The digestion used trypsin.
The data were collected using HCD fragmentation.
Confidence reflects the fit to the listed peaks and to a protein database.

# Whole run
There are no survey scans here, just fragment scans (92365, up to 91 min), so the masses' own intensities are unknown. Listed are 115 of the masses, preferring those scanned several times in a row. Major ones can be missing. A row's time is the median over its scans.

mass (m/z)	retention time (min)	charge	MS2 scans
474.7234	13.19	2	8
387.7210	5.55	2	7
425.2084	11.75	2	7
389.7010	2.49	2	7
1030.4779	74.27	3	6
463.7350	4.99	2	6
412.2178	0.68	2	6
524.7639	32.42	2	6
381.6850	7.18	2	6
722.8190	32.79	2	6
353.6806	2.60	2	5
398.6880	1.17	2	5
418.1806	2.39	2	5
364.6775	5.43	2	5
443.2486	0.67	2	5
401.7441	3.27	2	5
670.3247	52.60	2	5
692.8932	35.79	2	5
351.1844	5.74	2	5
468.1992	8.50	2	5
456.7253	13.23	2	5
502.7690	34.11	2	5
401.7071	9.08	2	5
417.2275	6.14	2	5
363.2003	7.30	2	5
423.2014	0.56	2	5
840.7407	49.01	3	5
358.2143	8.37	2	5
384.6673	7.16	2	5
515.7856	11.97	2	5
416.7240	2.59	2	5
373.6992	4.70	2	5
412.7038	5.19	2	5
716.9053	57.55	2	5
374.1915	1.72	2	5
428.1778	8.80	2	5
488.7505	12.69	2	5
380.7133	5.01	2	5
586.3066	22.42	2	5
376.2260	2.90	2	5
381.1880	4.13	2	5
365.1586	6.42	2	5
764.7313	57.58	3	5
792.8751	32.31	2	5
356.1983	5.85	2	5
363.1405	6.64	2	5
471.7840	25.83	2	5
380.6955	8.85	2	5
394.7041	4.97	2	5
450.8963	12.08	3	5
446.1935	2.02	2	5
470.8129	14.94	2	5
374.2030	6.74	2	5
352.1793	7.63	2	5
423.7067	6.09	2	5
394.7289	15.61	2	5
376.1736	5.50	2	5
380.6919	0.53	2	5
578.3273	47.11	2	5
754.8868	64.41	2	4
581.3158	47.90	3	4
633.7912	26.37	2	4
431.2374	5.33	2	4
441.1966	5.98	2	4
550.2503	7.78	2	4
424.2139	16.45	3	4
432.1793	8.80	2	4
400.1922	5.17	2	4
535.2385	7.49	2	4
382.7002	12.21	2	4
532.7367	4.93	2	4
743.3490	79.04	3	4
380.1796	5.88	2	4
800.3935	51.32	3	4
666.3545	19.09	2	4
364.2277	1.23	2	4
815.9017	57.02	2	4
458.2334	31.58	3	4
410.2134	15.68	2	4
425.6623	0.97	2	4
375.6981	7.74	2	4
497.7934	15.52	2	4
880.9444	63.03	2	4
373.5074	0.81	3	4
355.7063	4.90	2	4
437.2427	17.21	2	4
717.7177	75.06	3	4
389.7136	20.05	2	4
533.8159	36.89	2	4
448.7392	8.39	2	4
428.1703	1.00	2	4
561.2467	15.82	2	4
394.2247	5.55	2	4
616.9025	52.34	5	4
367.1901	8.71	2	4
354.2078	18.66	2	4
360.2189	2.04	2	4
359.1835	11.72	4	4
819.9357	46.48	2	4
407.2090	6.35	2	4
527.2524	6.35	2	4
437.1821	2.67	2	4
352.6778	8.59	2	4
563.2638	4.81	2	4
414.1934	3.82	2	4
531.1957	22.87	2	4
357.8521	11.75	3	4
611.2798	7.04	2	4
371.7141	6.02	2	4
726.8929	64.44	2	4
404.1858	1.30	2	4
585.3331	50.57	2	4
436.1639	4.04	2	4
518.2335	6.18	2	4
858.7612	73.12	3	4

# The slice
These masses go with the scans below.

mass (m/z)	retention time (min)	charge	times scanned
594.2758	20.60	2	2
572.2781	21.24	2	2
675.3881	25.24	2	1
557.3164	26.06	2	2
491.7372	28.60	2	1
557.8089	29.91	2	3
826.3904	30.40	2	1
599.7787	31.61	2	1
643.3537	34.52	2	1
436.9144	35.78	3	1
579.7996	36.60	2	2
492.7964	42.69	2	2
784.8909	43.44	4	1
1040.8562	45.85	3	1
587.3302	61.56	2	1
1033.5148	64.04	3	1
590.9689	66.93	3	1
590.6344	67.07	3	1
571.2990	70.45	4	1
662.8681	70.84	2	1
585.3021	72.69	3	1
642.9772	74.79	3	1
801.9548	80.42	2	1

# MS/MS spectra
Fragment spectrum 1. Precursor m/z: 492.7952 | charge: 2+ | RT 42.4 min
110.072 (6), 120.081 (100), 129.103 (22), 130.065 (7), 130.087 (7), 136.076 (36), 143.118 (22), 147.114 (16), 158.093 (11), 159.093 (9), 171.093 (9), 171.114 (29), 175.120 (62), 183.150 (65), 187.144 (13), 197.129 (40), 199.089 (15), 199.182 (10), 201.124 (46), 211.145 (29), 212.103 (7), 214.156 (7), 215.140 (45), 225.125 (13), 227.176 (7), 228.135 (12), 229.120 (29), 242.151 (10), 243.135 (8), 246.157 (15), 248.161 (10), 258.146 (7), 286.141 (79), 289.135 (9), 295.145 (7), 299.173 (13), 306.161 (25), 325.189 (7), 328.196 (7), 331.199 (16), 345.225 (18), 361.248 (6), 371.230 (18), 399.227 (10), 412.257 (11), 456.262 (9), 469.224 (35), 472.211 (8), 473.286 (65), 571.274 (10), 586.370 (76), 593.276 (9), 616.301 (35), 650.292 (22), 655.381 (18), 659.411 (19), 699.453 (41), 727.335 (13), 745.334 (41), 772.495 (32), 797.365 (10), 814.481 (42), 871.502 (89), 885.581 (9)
Peak identities:
mz,ion
175.120,y1 +R
246.157,y2 +A
345.225,y3 +V
473.286,y4 +Q
586.370,y5 +L
699.453,y6 +L
814.481,y7 +D
871.502,y8 +G
171.114,b2 +LG
286.141,b3 +D
399.227,b4 +L
158.093,y1-17
328.196,y3-17
456.262,y4-17
143.118,a2
258.146,a3
371.230,a4
299.173,int QVA
412.257,int LQVA
Plausible peptides:
* LGDLLQVAR, very strong

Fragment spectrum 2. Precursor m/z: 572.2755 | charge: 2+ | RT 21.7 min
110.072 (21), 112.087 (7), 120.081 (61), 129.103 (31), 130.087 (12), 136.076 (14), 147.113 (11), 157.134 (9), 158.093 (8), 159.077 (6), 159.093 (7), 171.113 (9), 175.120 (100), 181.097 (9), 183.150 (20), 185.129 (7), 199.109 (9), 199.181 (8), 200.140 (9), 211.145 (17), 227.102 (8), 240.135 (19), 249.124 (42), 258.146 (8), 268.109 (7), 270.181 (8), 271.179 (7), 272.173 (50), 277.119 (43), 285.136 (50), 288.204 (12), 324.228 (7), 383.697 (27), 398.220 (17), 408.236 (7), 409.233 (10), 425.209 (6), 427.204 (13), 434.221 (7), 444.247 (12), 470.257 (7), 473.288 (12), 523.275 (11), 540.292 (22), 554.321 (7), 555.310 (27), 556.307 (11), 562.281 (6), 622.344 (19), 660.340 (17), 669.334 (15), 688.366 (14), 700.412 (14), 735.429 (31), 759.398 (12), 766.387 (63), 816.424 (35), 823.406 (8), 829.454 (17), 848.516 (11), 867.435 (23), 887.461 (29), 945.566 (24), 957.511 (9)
Peak identities:
mz,ion
175.120,y1 +R
427.204,y3 +HD
540.292,y4 +I
669.334,y5 +E
766.387,y6 +P
383.697,y6^2
867.435,y7 +T
434.221,y7^2
277.119,b2 +FE
158.093,y1-17
249.124,a2
110.072,immonium H
112.087,immonium R-17
120.081,immonium F
Plausible peptides:
* FETPEIHDR, very strong

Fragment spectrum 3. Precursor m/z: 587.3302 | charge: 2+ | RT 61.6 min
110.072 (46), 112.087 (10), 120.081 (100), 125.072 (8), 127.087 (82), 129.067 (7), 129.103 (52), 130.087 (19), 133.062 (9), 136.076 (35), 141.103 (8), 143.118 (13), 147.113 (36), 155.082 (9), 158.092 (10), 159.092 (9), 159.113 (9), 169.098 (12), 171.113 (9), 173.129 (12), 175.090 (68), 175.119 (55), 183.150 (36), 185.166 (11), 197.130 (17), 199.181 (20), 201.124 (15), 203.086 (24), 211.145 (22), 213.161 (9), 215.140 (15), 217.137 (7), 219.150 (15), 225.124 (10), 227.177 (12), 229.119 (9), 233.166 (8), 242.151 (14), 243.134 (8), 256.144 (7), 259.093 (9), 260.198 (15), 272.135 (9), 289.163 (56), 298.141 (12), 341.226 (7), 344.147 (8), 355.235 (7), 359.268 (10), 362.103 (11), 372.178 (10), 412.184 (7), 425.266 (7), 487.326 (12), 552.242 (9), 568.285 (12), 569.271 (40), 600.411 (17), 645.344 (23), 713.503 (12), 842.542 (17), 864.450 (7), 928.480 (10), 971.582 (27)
Peak identities:
mz,ion
147.113,y1 +K
260.198,y2 +L
359.268,y3 +V
487.326,y4 +Q
600.411,y5 +L
842.542,y7 +EL
971.582,y8 +E
203.086,b2 +AM
129.103,y1-18
130.087,y1-17
175.090,a2
355.235,int LLQ
372.178,int EEL
Plausible peptides:
* AMEELLQVLK, very strong

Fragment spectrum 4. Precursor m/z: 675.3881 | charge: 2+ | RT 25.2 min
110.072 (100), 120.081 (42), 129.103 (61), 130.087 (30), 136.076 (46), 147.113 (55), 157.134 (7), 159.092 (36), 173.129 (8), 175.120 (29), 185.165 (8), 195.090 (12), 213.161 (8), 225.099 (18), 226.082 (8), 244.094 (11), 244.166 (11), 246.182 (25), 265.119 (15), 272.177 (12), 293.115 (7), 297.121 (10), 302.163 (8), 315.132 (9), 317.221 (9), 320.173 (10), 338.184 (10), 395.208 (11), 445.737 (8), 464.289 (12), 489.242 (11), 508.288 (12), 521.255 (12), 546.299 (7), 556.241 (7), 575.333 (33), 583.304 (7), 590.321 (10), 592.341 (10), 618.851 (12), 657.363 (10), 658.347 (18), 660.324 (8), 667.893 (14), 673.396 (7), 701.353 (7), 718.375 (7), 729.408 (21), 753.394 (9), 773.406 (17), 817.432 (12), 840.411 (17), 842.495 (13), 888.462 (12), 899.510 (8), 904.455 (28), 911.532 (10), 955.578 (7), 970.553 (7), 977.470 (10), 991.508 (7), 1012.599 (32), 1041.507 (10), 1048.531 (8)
Peak identities:
mz,ion
147.113,y1 +K
317.221,y3 +GI
464.289,y4 +F
729.408,y6 +HQ
842.495,y7 +I
955.578,y8 +L
1012.599,y9 +G
575.333,y10^2 +H
618.851,y11^2 +S
338.184,b3 +ISH
395.208,b4 +G
508.288,b5 +L
129.103,y1-18
130.087,y1-17
320.173,b3-18
173.129,a2
195.090,int HG
225.099,int SH
110.072,immonium H
120.081,immonium F
Plausible peptides:
* ISHGLIHQFGIK, very strong

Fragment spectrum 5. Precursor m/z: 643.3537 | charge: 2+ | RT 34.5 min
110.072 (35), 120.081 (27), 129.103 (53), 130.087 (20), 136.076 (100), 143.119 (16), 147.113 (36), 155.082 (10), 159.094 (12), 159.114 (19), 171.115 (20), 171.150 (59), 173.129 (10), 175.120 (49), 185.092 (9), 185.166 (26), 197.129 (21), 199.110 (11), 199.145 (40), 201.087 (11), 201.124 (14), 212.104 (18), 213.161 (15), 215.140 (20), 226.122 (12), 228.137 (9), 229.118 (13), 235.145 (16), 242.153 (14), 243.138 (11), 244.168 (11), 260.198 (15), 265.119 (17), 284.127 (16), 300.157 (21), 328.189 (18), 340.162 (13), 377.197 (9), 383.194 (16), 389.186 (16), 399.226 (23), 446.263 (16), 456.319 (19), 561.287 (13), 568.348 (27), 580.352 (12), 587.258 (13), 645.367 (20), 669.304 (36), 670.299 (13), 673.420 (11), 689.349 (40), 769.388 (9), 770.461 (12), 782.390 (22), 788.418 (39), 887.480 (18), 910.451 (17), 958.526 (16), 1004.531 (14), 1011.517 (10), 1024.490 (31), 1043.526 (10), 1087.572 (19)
Peak identities:
mz,ion
147.113,y1 +K
446.263,y4 +GIE
561.287,y5 +D
689.349,y7 +GA
788.418,y8 +V
887.480,y9 +V
958.526,y10 +A
1087.572,y11 +E
199.145,b2 +VV
328.189,b3 +E
399.226,b4 +A
129.103,y1-18
130.087,y1-17
171.150,a2
228.137,int VGA
300.157,int VEA
Plausible peptides:
* VVEAVVGADGIEK, very strong

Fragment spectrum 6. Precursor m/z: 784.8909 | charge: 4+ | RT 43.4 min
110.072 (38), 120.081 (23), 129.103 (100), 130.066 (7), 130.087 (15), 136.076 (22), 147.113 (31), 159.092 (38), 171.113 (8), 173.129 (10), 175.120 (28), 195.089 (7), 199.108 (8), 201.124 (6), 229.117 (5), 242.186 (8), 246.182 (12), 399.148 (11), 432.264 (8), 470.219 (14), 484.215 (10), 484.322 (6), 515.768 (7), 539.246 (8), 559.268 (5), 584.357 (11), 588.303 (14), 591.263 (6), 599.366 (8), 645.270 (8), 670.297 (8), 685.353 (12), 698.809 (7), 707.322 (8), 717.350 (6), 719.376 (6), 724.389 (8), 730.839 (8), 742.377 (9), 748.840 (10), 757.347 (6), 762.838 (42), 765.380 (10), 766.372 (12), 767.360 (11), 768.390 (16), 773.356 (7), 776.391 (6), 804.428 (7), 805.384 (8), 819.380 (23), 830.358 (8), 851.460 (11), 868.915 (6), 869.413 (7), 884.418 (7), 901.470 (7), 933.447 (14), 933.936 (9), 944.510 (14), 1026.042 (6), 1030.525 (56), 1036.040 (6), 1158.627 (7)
Peak identities:
mz,ion
147.113,y1 +K
246.182,y2 +V
432.264,y3 +W
804.428,y7
1030.525,y9 +PE
515.768,y9^2
1158.627,y10 +K
1036.040,y19^2
399.148,b4
830.358,b8
484.215,b9^2 +H
591.263,b11^2 +VD
670.297,b13^2 +GT
698.809,b14^2 +G
762.838,b15^2 +Q
819.380,b16^2 +I
868.915,b17^2 +V
933.447,b18^2 +E
129.103,y1-18
130.087,y1-17
173.129,int SL-28
195.089,int GH
201.124,int SL
229.117,int VE
242.186,int LK
110.072,immonium H
120.081,immonium F
159.092,immonium W
869.413,b17^2 13C
Plausible peptides:
* M[Oxidation]GGHFVQGHVDGTGQIVELKPEGDSLWVK, very strong

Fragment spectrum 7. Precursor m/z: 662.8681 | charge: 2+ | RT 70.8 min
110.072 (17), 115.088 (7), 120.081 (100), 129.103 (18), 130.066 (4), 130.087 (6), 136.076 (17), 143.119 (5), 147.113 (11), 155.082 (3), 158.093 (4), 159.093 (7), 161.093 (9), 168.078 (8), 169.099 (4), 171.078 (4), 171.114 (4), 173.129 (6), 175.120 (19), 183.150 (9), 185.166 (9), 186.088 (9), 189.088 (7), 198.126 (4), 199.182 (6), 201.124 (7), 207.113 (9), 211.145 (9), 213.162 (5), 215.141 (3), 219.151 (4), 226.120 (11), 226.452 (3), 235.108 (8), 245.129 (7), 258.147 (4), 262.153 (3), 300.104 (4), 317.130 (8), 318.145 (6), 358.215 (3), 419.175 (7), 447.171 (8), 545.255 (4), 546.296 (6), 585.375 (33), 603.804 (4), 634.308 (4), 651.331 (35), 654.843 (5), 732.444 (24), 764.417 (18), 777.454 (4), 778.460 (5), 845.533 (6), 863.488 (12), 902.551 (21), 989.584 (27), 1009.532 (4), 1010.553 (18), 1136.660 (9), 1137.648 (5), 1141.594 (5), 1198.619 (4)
Peak identities:
mz,ion
175.120,y1 +R
262.153,y2 +S
585.375,y5 +PLL
732.444,y6 +F
845.533,y7 +L
902.551,y8 +G
989.584,y9 +S
1136.660,y10 +F
189.088,b2 +TS
158.093,y1-17
245.129,y2-17
358.215,y3-17
171.078,b2-18
318.145,b3-18
161.093,a2
143.119,int GL-28
171.114,int GL
173.129,int LS-28
183.150,int PL-28
201.124,int LS
207.113,int SF-28
211.145,int PL
235.108,int SF
258.147,int SGL
120.081,immonium F
Plausible peptides:
* TSFSGLFPLLSR, very strong

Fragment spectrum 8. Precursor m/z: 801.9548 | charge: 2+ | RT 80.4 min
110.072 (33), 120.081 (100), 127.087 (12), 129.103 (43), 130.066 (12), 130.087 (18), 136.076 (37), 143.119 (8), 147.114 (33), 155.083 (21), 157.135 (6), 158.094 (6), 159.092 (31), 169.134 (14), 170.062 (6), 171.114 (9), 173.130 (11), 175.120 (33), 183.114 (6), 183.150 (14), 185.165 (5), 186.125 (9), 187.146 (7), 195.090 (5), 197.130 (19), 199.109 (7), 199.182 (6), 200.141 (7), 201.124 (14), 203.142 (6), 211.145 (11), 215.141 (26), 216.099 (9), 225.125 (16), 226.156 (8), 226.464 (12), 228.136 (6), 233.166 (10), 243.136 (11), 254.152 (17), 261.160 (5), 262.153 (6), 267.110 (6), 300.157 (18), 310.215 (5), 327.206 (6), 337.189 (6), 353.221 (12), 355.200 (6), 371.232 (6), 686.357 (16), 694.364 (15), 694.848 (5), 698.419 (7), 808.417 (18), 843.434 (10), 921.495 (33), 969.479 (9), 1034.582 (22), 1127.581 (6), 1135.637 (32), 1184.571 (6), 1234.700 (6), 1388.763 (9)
Peak identities:
mz,ion
175.120,y1 +R
694.364,y5
808.417,y6 +N
921.495,y7 +L
1034.582,y8 +I
1135.637,y9 +T
1234.700,y10 +V
1388.763,y12 +GP
215.141,b2 +LT
158.094,y1-17
197.130,b2-18
254.152,b3-18
187.146,a2
355.200,int TGPV
120.081,immonium F
159.092,immonium W
Plausible peptides:
* LTGPVTILNWSFVR, very strong

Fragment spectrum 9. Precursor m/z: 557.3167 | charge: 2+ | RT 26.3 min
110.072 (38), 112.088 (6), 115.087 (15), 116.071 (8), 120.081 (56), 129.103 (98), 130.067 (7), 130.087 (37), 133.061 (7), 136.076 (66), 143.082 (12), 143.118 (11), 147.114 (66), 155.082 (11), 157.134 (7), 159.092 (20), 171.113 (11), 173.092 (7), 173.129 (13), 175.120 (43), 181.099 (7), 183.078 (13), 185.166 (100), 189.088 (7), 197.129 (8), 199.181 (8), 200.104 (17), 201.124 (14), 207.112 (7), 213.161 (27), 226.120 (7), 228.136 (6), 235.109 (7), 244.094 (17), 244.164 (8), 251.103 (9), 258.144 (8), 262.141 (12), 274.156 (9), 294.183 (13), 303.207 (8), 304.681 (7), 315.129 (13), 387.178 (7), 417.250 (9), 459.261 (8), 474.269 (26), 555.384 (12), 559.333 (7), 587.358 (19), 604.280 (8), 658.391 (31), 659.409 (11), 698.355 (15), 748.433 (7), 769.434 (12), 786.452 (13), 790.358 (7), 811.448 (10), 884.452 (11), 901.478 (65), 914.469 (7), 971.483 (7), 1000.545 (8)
Peak identities:
mz,ion
147.114,y1 +K
303.207,y3 +GV
417.250,y4 +N
474.269,y5 +G
587.358,y6 +L
294.183,y6^2
658.391,y7 +A
786.452,y8 +Q
901.478,y9 +D
1000.545,y10 +V
213.161,b2 +LV
129.103,y1-18
130.087,y1-17
769.434,y8-17
884.452,y9-17
185.166,a2
315.129,int DQA
Plausible peptides:
* LVDQALGNGVK, very strong

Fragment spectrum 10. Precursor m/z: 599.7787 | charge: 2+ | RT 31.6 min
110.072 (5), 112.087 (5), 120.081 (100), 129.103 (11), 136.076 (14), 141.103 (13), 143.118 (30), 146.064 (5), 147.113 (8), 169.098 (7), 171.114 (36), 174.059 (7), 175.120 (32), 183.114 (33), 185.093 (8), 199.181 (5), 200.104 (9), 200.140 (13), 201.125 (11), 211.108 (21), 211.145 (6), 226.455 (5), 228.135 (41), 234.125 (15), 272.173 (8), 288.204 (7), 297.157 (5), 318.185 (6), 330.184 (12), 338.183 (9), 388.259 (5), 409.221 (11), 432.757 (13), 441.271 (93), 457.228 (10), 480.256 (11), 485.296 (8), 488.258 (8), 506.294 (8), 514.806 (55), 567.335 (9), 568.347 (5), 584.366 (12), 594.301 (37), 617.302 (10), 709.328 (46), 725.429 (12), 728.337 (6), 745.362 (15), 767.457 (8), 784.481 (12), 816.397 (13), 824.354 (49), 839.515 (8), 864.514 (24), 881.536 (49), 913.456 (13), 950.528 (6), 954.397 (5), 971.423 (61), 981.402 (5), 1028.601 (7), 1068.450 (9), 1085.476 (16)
Peak identities:
mz,ion
175.120,y1 +R
338.183,y2 +Y
409.221,y3 +A
480.256,y4 +A
594.301,y5 +N
709.328,y6 +D
824.354,y7 +D
971.423,y8 +F
1085.476,y9 +N
228.135,b2 +LN
954.397,y8-17
1068.450,y9-17
211.108,b2-17
200.140,a2
112.087,immonium R-17
120.081,immonium F
136.076,immonium Y
Plausible peptides:
* LNFDDNAAYR, very strong

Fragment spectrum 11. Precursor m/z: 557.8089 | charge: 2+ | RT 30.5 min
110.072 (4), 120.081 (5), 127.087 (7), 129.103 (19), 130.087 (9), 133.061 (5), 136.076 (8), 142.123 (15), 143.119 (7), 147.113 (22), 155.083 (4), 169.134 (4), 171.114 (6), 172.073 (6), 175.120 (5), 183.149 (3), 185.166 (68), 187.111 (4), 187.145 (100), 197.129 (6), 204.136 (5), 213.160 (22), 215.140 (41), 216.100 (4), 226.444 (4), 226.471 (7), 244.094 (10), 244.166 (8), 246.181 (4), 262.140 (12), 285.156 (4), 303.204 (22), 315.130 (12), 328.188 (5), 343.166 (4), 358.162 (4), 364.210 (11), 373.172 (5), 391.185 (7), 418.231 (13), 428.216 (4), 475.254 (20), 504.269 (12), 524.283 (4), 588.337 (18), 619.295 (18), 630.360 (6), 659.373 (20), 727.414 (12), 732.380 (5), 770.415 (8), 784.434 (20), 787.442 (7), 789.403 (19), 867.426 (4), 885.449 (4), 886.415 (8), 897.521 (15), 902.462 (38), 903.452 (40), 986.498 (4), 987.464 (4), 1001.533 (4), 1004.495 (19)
Compared with scan 9, this peptide measures about 0.98 Da heavier. Recurring here: that scan's b2, y1 and y3. Shifted by that mass: scan 9's y4 to 418.231, y5 to 475.254, y6 to 588.337, y7 to 659.373, y9 to 902.462.
Peak identities:
mz,ion
147.113,y1 +K
246.181,y2 +V
303.204,y3 +G
418.231,y4 +N[Deamidated]
475.254,y5 +G
588.337,y6 +L
659.373,y7 +A
902.462,y9 +DQ
1001.533,y10 +V
213.160,b2 +LV
328.188,b3 +D
129.103,y1-18
130.087,y1-17
770.415,y8-17
185.166,a2
315.130,int DQA
428.216,int DQAL
Plausible peptides:
* LVDQALGN[Deamidated]GVK, very strong

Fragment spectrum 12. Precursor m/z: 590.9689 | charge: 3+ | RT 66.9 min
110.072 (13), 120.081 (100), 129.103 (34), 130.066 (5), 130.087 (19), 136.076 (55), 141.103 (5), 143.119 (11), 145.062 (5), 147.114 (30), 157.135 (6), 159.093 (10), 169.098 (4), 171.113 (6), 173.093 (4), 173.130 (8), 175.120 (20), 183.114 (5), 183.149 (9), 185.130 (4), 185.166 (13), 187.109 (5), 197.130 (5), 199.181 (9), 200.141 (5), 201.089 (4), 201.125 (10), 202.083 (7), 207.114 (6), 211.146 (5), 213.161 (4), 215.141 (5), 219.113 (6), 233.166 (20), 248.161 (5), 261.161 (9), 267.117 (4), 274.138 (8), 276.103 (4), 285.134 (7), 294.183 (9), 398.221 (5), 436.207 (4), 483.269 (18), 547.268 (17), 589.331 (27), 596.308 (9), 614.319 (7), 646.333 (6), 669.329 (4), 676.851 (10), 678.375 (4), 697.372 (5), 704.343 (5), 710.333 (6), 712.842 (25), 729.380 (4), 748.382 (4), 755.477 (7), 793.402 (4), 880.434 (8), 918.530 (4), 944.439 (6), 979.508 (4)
Peak identities:
mz,ion
175.120,y1 +R
547.268,y5
274.138,y5^2
710.333,y6 +Y
944.439,y8 +SF
201.089,b2 +EA
614.319,b6
483.269,y5-64
646.333,y6-64
793.402,y7-64
880.434,y8-64
979.508,y9-64
596.308,b6-18
173.093,a2
276.103,int M[Oxidation]AG
120.081,immonium F
136.076,immonium Y
Plausible peptides:
* EALSNVLVSFYPM[Oxidation]AGR selected as M+1, moderate

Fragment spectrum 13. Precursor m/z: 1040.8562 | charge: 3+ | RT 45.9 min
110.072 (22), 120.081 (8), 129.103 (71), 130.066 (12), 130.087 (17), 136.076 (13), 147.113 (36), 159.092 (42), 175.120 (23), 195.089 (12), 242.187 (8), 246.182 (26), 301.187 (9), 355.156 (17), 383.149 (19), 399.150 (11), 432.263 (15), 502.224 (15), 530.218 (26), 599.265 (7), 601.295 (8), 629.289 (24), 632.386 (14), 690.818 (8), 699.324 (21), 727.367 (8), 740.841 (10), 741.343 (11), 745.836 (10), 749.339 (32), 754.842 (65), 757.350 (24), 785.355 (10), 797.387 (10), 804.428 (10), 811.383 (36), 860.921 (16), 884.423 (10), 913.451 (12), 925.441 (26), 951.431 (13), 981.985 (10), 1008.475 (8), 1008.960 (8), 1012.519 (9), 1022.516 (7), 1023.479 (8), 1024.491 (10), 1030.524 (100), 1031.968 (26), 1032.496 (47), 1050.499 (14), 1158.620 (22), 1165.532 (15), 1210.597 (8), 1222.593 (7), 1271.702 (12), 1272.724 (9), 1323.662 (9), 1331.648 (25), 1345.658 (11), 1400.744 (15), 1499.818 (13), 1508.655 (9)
Relative to scan 6, the neutral mass is about 15.99 Da lighter. Recurring here: scan 6's y1, y2, y3, y7, y9 and y10. Moved by the same mass, divided by the ion's charge: that scan's b14^2 to 690.818, b15^2 to 754.842, b16^2 to 811.383, b17^2 to 860.921, b18^2 to 925.441.
Peak identities:
mz,ion
147.113,y1 +K
246.182,y2 +V
432.263,y3 +W
632.386,y5 +SL
804.428,y7 +GD
1030.524,y9 +PE
1158.620,y10 +K
1271.702,y11 +L
1400.744,y12 +E
1499.818,y13 +V
383.149,b4
530.218,b5 +F
629.289,b6 +V
757.350,b7 +Q
951.431,b9 +GH
1050.499,b10 +V
1165.532,b11 +D
690.818,b14^2 +GTG
754.842,b15^2 +Q
811.383,b16^2 +I
860.921,b17^2 +V
925.441,b18^2 +E
981.985,b19^2 +L
129.103,y1-18
130.087,y1-17
1012.519,y9-18
1032.496,b10-18
745.836,b15-18^2
355.156,a4
502.224,a5
601.295,a6
195.089,int GH
242.187,int LK
399.150,int PEGD
110.072,immonium H
120.081,immonium F
159.092,immonium W
Plausible peptides:
* MGGHFVQGHVDGTGQIVELKPEGDSLWVK, very strong

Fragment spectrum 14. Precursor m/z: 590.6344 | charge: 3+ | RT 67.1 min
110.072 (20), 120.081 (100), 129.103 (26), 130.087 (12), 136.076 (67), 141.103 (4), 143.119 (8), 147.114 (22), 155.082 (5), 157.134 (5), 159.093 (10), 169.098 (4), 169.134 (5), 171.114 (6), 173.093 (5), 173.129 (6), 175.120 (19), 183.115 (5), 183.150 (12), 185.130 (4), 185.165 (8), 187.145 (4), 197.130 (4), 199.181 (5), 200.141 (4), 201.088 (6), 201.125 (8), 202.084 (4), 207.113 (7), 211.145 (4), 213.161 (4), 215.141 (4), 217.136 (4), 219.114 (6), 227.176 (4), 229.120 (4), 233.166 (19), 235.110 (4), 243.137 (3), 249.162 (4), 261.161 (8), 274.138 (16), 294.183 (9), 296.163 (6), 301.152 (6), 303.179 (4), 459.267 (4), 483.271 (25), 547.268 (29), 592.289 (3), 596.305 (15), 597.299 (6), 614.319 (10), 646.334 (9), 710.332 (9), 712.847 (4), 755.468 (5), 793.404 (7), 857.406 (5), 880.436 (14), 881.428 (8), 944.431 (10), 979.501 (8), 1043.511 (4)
Peak identities:
mz,ion
175.120,y1 +R
303.179,y3 +AG
547.268,y5 +PM[Oxidation]
274.138,y5^2
710.332,y6 +Y
857.406,y7 +F
944.431,y8 +S
1043.511,y9 +V
201.088,b2 +EA
614.319,b6
483.271,y5-64
646.334,y6-64
793.404,y7-64
880.436,y8-64
979.501,y9-64
296.163,b3-18
596.305,b6-18
173.093,a2
157.134,int AL-28
173.129,int LS-28
183.115,int LS-18
185.130,int AL
185.165,int VL-28
201.125,int LS
202.084,int SN
207.113,int SF-28
213.161,int VL
235.110,int SF
301.152,int SNV
120.081,immonium F
136.076,immonium Y
Plausible peptides:
* EALSNVLVSFYPM[Oxidation]AGR, very strong

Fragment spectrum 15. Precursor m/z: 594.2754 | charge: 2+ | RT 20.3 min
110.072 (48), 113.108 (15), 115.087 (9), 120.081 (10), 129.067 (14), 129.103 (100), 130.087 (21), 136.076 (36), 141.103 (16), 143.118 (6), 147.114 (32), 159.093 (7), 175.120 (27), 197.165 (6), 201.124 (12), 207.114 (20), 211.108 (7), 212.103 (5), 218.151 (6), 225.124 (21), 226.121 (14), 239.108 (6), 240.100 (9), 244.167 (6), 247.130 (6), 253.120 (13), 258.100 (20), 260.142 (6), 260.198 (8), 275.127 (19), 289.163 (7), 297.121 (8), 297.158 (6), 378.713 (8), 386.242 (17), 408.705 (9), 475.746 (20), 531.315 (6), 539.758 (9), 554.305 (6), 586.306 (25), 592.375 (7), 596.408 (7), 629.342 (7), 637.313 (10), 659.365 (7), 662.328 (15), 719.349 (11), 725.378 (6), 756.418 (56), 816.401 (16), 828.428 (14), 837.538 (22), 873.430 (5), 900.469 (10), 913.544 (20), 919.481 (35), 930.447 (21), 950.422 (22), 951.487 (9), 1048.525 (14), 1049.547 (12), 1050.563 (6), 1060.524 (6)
Peak identities:
mz,ion
175.120,y1 +R
289.163,y3 +GG
662.328,y6 +PFE
719.349,y7 +G
816.401,y8 +P
408.705,y8^2
873.430,y9 +G
930.447,y10 +G
240.100,b2-18
297.121,b3-18
120.081,immonium F
Plausible peptides:
* EQGGPGPFEGGR, strong

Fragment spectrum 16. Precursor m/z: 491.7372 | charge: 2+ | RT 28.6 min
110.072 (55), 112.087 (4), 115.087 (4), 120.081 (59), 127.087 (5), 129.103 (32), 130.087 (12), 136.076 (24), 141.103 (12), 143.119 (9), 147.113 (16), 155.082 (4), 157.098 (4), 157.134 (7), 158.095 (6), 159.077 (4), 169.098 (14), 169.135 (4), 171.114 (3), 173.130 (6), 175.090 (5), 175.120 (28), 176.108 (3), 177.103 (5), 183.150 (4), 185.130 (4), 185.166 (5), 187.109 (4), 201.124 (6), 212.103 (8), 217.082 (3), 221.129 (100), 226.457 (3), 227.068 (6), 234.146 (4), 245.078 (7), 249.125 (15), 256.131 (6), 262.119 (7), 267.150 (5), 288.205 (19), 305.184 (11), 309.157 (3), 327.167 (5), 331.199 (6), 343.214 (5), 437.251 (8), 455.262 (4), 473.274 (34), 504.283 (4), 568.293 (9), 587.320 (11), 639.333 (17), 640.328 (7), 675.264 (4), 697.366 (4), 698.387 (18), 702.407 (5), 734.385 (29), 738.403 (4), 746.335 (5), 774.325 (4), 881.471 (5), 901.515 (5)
Peak identities:
mz,ion
175.120,y1 +R
437.251,y3 +VY
568.293,y4 +M
639.333,y5 +A
738.403,y6 +V
245.078,b2 +ED
158.095,y1-17
227.068,b2-18
217.082,a2
112.087,immonium R-17
136.076,immonium Y
Plausible peptides:
* EDVAMVYR, very strong

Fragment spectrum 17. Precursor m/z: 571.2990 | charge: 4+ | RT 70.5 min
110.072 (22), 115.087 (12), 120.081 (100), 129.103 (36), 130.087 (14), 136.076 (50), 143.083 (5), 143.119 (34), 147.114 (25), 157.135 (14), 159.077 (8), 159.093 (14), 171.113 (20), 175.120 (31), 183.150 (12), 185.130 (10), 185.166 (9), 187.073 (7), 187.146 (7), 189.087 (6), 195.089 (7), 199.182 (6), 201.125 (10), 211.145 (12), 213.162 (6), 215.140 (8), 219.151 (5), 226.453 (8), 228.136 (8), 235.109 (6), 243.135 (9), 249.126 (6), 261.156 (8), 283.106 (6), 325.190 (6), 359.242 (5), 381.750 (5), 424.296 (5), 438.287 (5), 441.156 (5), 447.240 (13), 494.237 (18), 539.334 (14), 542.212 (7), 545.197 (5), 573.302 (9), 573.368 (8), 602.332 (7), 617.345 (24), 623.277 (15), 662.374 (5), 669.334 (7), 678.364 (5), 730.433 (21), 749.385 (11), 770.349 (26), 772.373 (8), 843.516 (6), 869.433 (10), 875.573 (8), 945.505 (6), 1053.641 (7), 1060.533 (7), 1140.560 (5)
Peak identities:
mz,ion
175.120,y1 +R
359.242,y3 +AI
602.332,y5 +NE
945.505,y8 +ETI
1060.533,y9 +D
187.073,b2 +GE
159.077,a2
110.072,immonium H
120.081,immonium F
Plausible peptides:
* GELLNVLAAFGHDETINEAIR, strong

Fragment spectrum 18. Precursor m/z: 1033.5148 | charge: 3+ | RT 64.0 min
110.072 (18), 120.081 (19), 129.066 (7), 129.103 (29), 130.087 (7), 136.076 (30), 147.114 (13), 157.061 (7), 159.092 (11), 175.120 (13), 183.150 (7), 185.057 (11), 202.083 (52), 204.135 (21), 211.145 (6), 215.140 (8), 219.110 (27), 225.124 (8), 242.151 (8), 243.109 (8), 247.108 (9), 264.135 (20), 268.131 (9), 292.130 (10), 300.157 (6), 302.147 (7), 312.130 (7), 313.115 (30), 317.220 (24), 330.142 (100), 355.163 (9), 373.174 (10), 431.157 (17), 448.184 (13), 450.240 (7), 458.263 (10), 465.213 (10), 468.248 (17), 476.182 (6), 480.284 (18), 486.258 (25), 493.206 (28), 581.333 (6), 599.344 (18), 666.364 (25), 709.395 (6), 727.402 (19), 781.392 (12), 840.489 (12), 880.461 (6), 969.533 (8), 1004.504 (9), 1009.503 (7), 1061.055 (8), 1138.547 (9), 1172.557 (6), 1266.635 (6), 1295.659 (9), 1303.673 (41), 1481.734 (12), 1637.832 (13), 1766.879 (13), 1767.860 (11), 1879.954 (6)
Peak identities:
mz,ion
147.114,y1 +K
204.135,y2 +G
317.220,y3 +L
480.284,y4 +Y
666.364,y5 +W
781.392,y6 +D
880.461,y7 +V
1009.503,y8 +E
1138.547,y9 +E
1266.635,y10 +K
1481.734,y12 +NT
1637.832,y14 +GV
1766.879,y15 +E
1879.954,y16 +I
1004.504,y17^2 +Q
1061.055,y18^2 +I
1303.673,y23^2
202.083,b2 +SN
330.142,b3 +Q
493.206,b4 +Y
129.103,y1-18
130.087,y1-17
185.057,b2-17
312.130,b3-18
313.115,b3-17
476.182,b4-17
302.147,a3
465.213,a4
242.151,int IQ
243.109,int NQ
264.135,int QY-28
292.130,int QY
300.157,int IEG
373.174,int PSTS
486.258,int KEEV
599.344,int PSTSLI
136.076,immonium Y
159.092,immonium W
Plausible peptides:
* SNQYPSTSLIQIEGVNTKEEVDWYLGK, very strong

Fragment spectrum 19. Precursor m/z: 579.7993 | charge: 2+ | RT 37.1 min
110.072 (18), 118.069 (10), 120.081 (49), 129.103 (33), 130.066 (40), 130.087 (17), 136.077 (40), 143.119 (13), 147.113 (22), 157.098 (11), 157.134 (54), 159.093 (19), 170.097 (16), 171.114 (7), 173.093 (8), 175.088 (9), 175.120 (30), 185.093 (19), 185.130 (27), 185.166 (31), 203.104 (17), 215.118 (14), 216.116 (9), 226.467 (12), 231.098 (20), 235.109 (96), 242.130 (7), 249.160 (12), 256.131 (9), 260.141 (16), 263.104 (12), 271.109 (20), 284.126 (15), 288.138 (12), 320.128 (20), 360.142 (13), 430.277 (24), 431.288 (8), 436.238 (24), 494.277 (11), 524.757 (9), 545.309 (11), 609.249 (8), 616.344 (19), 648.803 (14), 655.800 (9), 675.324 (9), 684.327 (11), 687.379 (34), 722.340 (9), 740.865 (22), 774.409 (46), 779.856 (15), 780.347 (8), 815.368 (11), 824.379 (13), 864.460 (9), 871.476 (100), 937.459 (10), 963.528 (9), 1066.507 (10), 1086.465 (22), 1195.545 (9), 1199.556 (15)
Peak identities:
mz,ion
175.120,y1 +R
430.277,y4 +LAA
545.309,y5 +D
616.344,y6 +A
687.379,y7 +A
774.409,y8 +S
871.476,y9 +P
436.238,y9^2
288.138,b2 +WT
824.379,b8-18
260.141,a2
256.131,int PSA
159.093,immonium W
Plausible peptides:
* WTPSAADLAAR, very strong

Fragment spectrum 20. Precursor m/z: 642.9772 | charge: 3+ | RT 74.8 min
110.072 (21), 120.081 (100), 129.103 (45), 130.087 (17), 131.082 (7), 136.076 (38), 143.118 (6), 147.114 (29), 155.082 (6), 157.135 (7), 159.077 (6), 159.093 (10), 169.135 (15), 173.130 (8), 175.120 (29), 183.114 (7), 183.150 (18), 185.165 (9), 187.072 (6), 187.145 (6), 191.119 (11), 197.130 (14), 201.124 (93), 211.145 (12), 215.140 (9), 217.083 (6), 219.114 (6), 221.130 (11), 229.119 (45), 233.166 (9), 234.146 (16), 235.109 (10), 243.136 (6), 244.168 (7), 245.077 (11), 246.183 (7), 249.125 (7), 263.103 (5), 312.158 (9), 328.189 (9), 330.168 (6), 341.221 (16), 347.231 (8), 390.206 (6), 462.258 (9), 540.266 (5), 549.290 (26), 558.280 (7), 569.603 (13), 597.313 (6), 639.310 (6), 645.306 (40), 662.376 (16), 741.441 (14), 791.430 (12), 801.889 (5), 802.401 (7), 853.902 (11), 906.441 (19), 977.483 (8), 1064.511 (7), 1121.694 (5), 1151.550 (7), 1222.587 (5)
Peak identities:
mz,ion
147.114,y1 +K
234.146,y2 +S
347.231,y3 +I
462.258,y4 +D
549.290,y5 +S
662.376,y6 +L
906.441,y8 +DE
977.483,y9 +A
1064.511,y10 +S
1151.550,y11 +S
1222.587,y12 +A
229.119,b2 +DI
328.189,b3 +V
558.280,b5 +ET
129.103,y1-18
130.087,y1-17
540.266,b5-18
201.124,a2
131.082,int AS-28
159.077,int AS
187.072,int AD
191.119,int FA-28
215.140,int EL-28
217.083,int DE-28
219.114,int FA
221.130,int TF-28
243.136,int EL
245.077,int DE
249.125,int TF
312.158,int VET-18
330.168,int VET
120.081,immonium F
Plausible peptides:
* DIVETFASSADELSDISK, very strong

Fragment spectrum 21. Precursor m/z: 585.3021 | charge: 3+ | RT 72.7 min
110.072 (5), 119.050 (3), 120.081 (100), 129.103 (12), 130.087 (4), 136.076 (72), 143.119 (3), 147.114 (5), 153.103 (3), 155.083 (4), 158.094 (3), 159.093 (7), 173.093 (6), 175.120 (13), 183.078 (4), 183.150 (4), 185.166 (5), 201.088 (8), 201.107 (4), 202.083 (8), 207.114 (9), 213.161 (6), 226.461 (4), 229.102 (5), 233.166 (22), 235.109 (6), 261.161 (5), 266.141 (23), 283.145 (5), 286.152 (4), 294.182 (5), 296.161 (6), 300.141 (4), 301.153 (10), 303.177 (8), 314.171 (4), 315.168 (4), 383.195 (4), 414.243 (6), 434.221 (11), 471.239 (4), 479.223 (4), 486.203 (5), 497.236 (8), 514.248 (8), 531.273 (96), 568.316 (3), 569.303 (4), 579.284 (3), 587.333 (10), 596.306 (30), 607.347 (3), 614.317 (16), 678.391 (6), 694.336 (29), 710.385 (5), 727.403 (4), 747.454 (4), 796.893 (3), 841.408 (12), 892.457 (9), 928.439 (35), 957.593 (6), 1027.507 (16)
Relative to scan 14, the neutral mass is about 16.00 Da lighter. The peaks in common include that scan's b2, b6, y1 and y3. Moved by the same mass, divided by the ion's charge: that scan's y5 to 531.273, y5^2 to 266.141, y6 to 694.336, y7 to 841.408, y8 to 928.439.
Peak identities:
mz,ion
175.120,y1 +R
303.177,y3 +AG
434.221,y4 +M
531.273,y5 +P
266.141,y5^2
694.336,y6 +Y
841.408,y7 +F
928.439,y8 +S
1027.507,y9 +V
201.088,b2 +EA
314.171,b3 +L
614.317,b6 +SNV
727.403,b7 +L
158.094,y1-17
286.152,y3-17
183.078,b2-18
296.161,b3-18
383.195,b4-18
497.236,b5-18
596.306,b6-18
173.093,a2
185.166,int VL-28
201.107,int PM-28
202.083,int SN
207.114,int SF-28
213.161,int VL
229.102,int PM
235.109,int SF
300.141,int PMA
301.153,int SNV
315.168,int LSN
120.081,immonium F
136.076,immonium Y
Plausible peptides:
* EALSNVLVSFYPMAGR, very strong

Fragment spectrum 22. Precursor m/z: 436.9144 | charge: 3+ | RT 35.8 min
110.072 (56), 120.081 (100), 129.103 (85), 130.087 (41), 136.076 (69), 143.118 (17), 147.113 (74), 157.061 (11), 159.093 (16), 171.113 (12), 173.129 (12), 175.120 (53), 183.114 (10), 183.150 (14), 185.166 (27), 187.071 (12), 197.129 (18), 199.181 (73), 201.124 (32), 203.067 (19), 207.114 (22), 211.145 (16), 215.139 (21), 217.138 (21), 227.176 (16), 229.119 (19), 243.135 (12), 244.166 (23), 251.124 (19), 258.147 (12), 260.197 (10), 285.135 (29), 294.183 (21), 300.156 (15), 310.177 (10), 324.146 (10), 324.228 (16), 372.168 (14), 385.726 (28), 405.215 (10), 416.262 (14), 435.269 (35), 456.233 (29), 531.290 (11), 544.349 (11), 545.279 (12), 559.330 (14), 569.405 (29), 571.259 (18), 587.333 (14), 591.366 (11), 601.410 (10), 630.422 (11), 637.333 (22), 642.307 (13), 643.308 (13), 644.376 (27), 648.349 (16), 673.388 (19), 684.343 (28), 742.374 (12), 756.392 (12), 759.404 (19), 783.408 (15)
Peak identities:
mz,ion
175.120,y1 +R
456.233,y4 +HGS
571.259,y5 +D
684.343,y6 +L
783.408,y7 +V
227.176,b2 +LI
199.181,a2
110.072,immonium H
Plausible peptides:
* LIEGLVLDHGSR, very strong

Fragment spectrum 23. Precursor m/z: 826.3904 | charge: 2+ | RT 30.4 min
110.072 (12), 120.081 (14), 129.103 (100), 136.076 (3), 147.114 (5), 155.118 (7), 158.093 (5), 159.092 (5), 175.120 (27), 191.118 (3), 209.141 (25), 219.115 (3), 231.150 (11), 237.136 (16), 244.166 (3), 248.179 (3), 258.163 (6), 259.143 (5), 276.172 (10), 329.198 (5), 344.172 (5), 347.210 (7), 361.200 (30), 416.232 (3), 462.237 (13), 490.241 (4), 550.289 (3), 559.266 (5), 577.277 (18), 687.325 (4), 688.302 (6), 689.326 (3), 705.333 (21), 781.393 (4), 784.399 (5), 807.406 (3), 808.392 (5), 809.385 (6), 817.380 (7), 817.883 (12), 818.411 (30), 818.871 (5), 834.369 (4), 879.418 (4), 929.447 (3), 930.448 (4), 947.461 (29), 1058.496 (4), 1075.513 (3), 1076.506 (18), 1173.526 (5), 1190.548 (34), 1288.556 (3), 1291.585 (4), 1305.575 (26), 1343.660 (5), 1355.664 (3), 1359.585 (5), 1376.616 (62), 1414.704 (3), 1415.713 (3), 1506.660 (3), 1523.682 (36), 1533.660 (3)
Peak identities:
mz,ion
175.120,y1 +R
361.200,y2 +W
490.241,y3 +E
577.277,y4 +S
1076.506,y8
1190.548,y9 +N
1305.575,y10 +D
1376.616,y11 +A
1523.682,y12 +F
276.172,b2 +KF
347.210,b3 +A
462.237,b4 +D
834.369,b7 +NEE
1075.513,b9 +LQ
1291.585,b11 +SE
158.093,y1-17
344.172,y2-17
559.266,y4-18
687.325,y5-18
1173.526,y9-17
1288.556,y10-17
1359.585,y11-17
1506.660,y12-17
258.163,b2-18
259.143,b2-17
329.198,b3-18
688.302,b6-17
929.447,b8-18
248.179,a2
817.380,precursor-18^2
817.883,precursor-17^2
191.118,int FA-28
219.115,int FA
120.081,immonium F
159.092,immonium W
Plausible peptides:
* KFADNEELQSEWR, very strong

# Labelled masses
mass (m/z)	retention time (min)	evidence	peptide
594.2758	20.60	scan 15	EQGGPGPFEGGR
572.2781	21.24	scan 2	FETPEIHDR
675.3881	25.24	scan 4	ISHGLIHQFGIK
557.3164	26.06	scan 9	LVDQALGNGVK
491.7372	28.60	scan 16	EDVAMVYR
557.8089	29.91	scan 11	LVDQALGN[Deamidated]GVK
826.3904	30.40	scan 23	KFADNEELQSEWR
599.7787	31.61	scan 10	LNFDDNAAYR
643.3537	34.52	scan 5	VVEAVVGADGIEK
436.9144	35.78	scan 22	LIEGLVLDHGSR
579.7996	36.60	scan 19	WTPSAADLAAR
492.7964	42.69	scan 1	LGDLLQVAR
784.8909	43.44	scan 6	M[Oxidation]GGHFVQGHVDGTGQIVELKPEGDSLWVK
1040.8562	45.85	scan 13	MGGHFVQGHVDGTGQIVELKPEGDSLWVK
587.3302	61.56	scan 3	AMEELLQVLK
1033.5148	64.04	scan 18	SNQYPSTSLIQIEGVNTKEEVDWYLGK
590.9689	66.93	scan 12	EALSNVLVSFYPM[Oxidation]AGR selected as M+1 (uncertain)
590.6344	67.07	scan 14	EALSNVLVSFYPM[Oxidation]AGR
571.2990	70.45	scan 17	GELLNVLAAFGHDETINEAIR
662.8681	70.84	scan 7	TSFSGLFPLLSR
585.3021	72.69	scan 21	EALSNVLVSFYPMAGR
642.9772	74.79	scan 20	DIVETFASSADELSDISK
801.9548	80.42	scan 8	LTGPVTILNWSFVR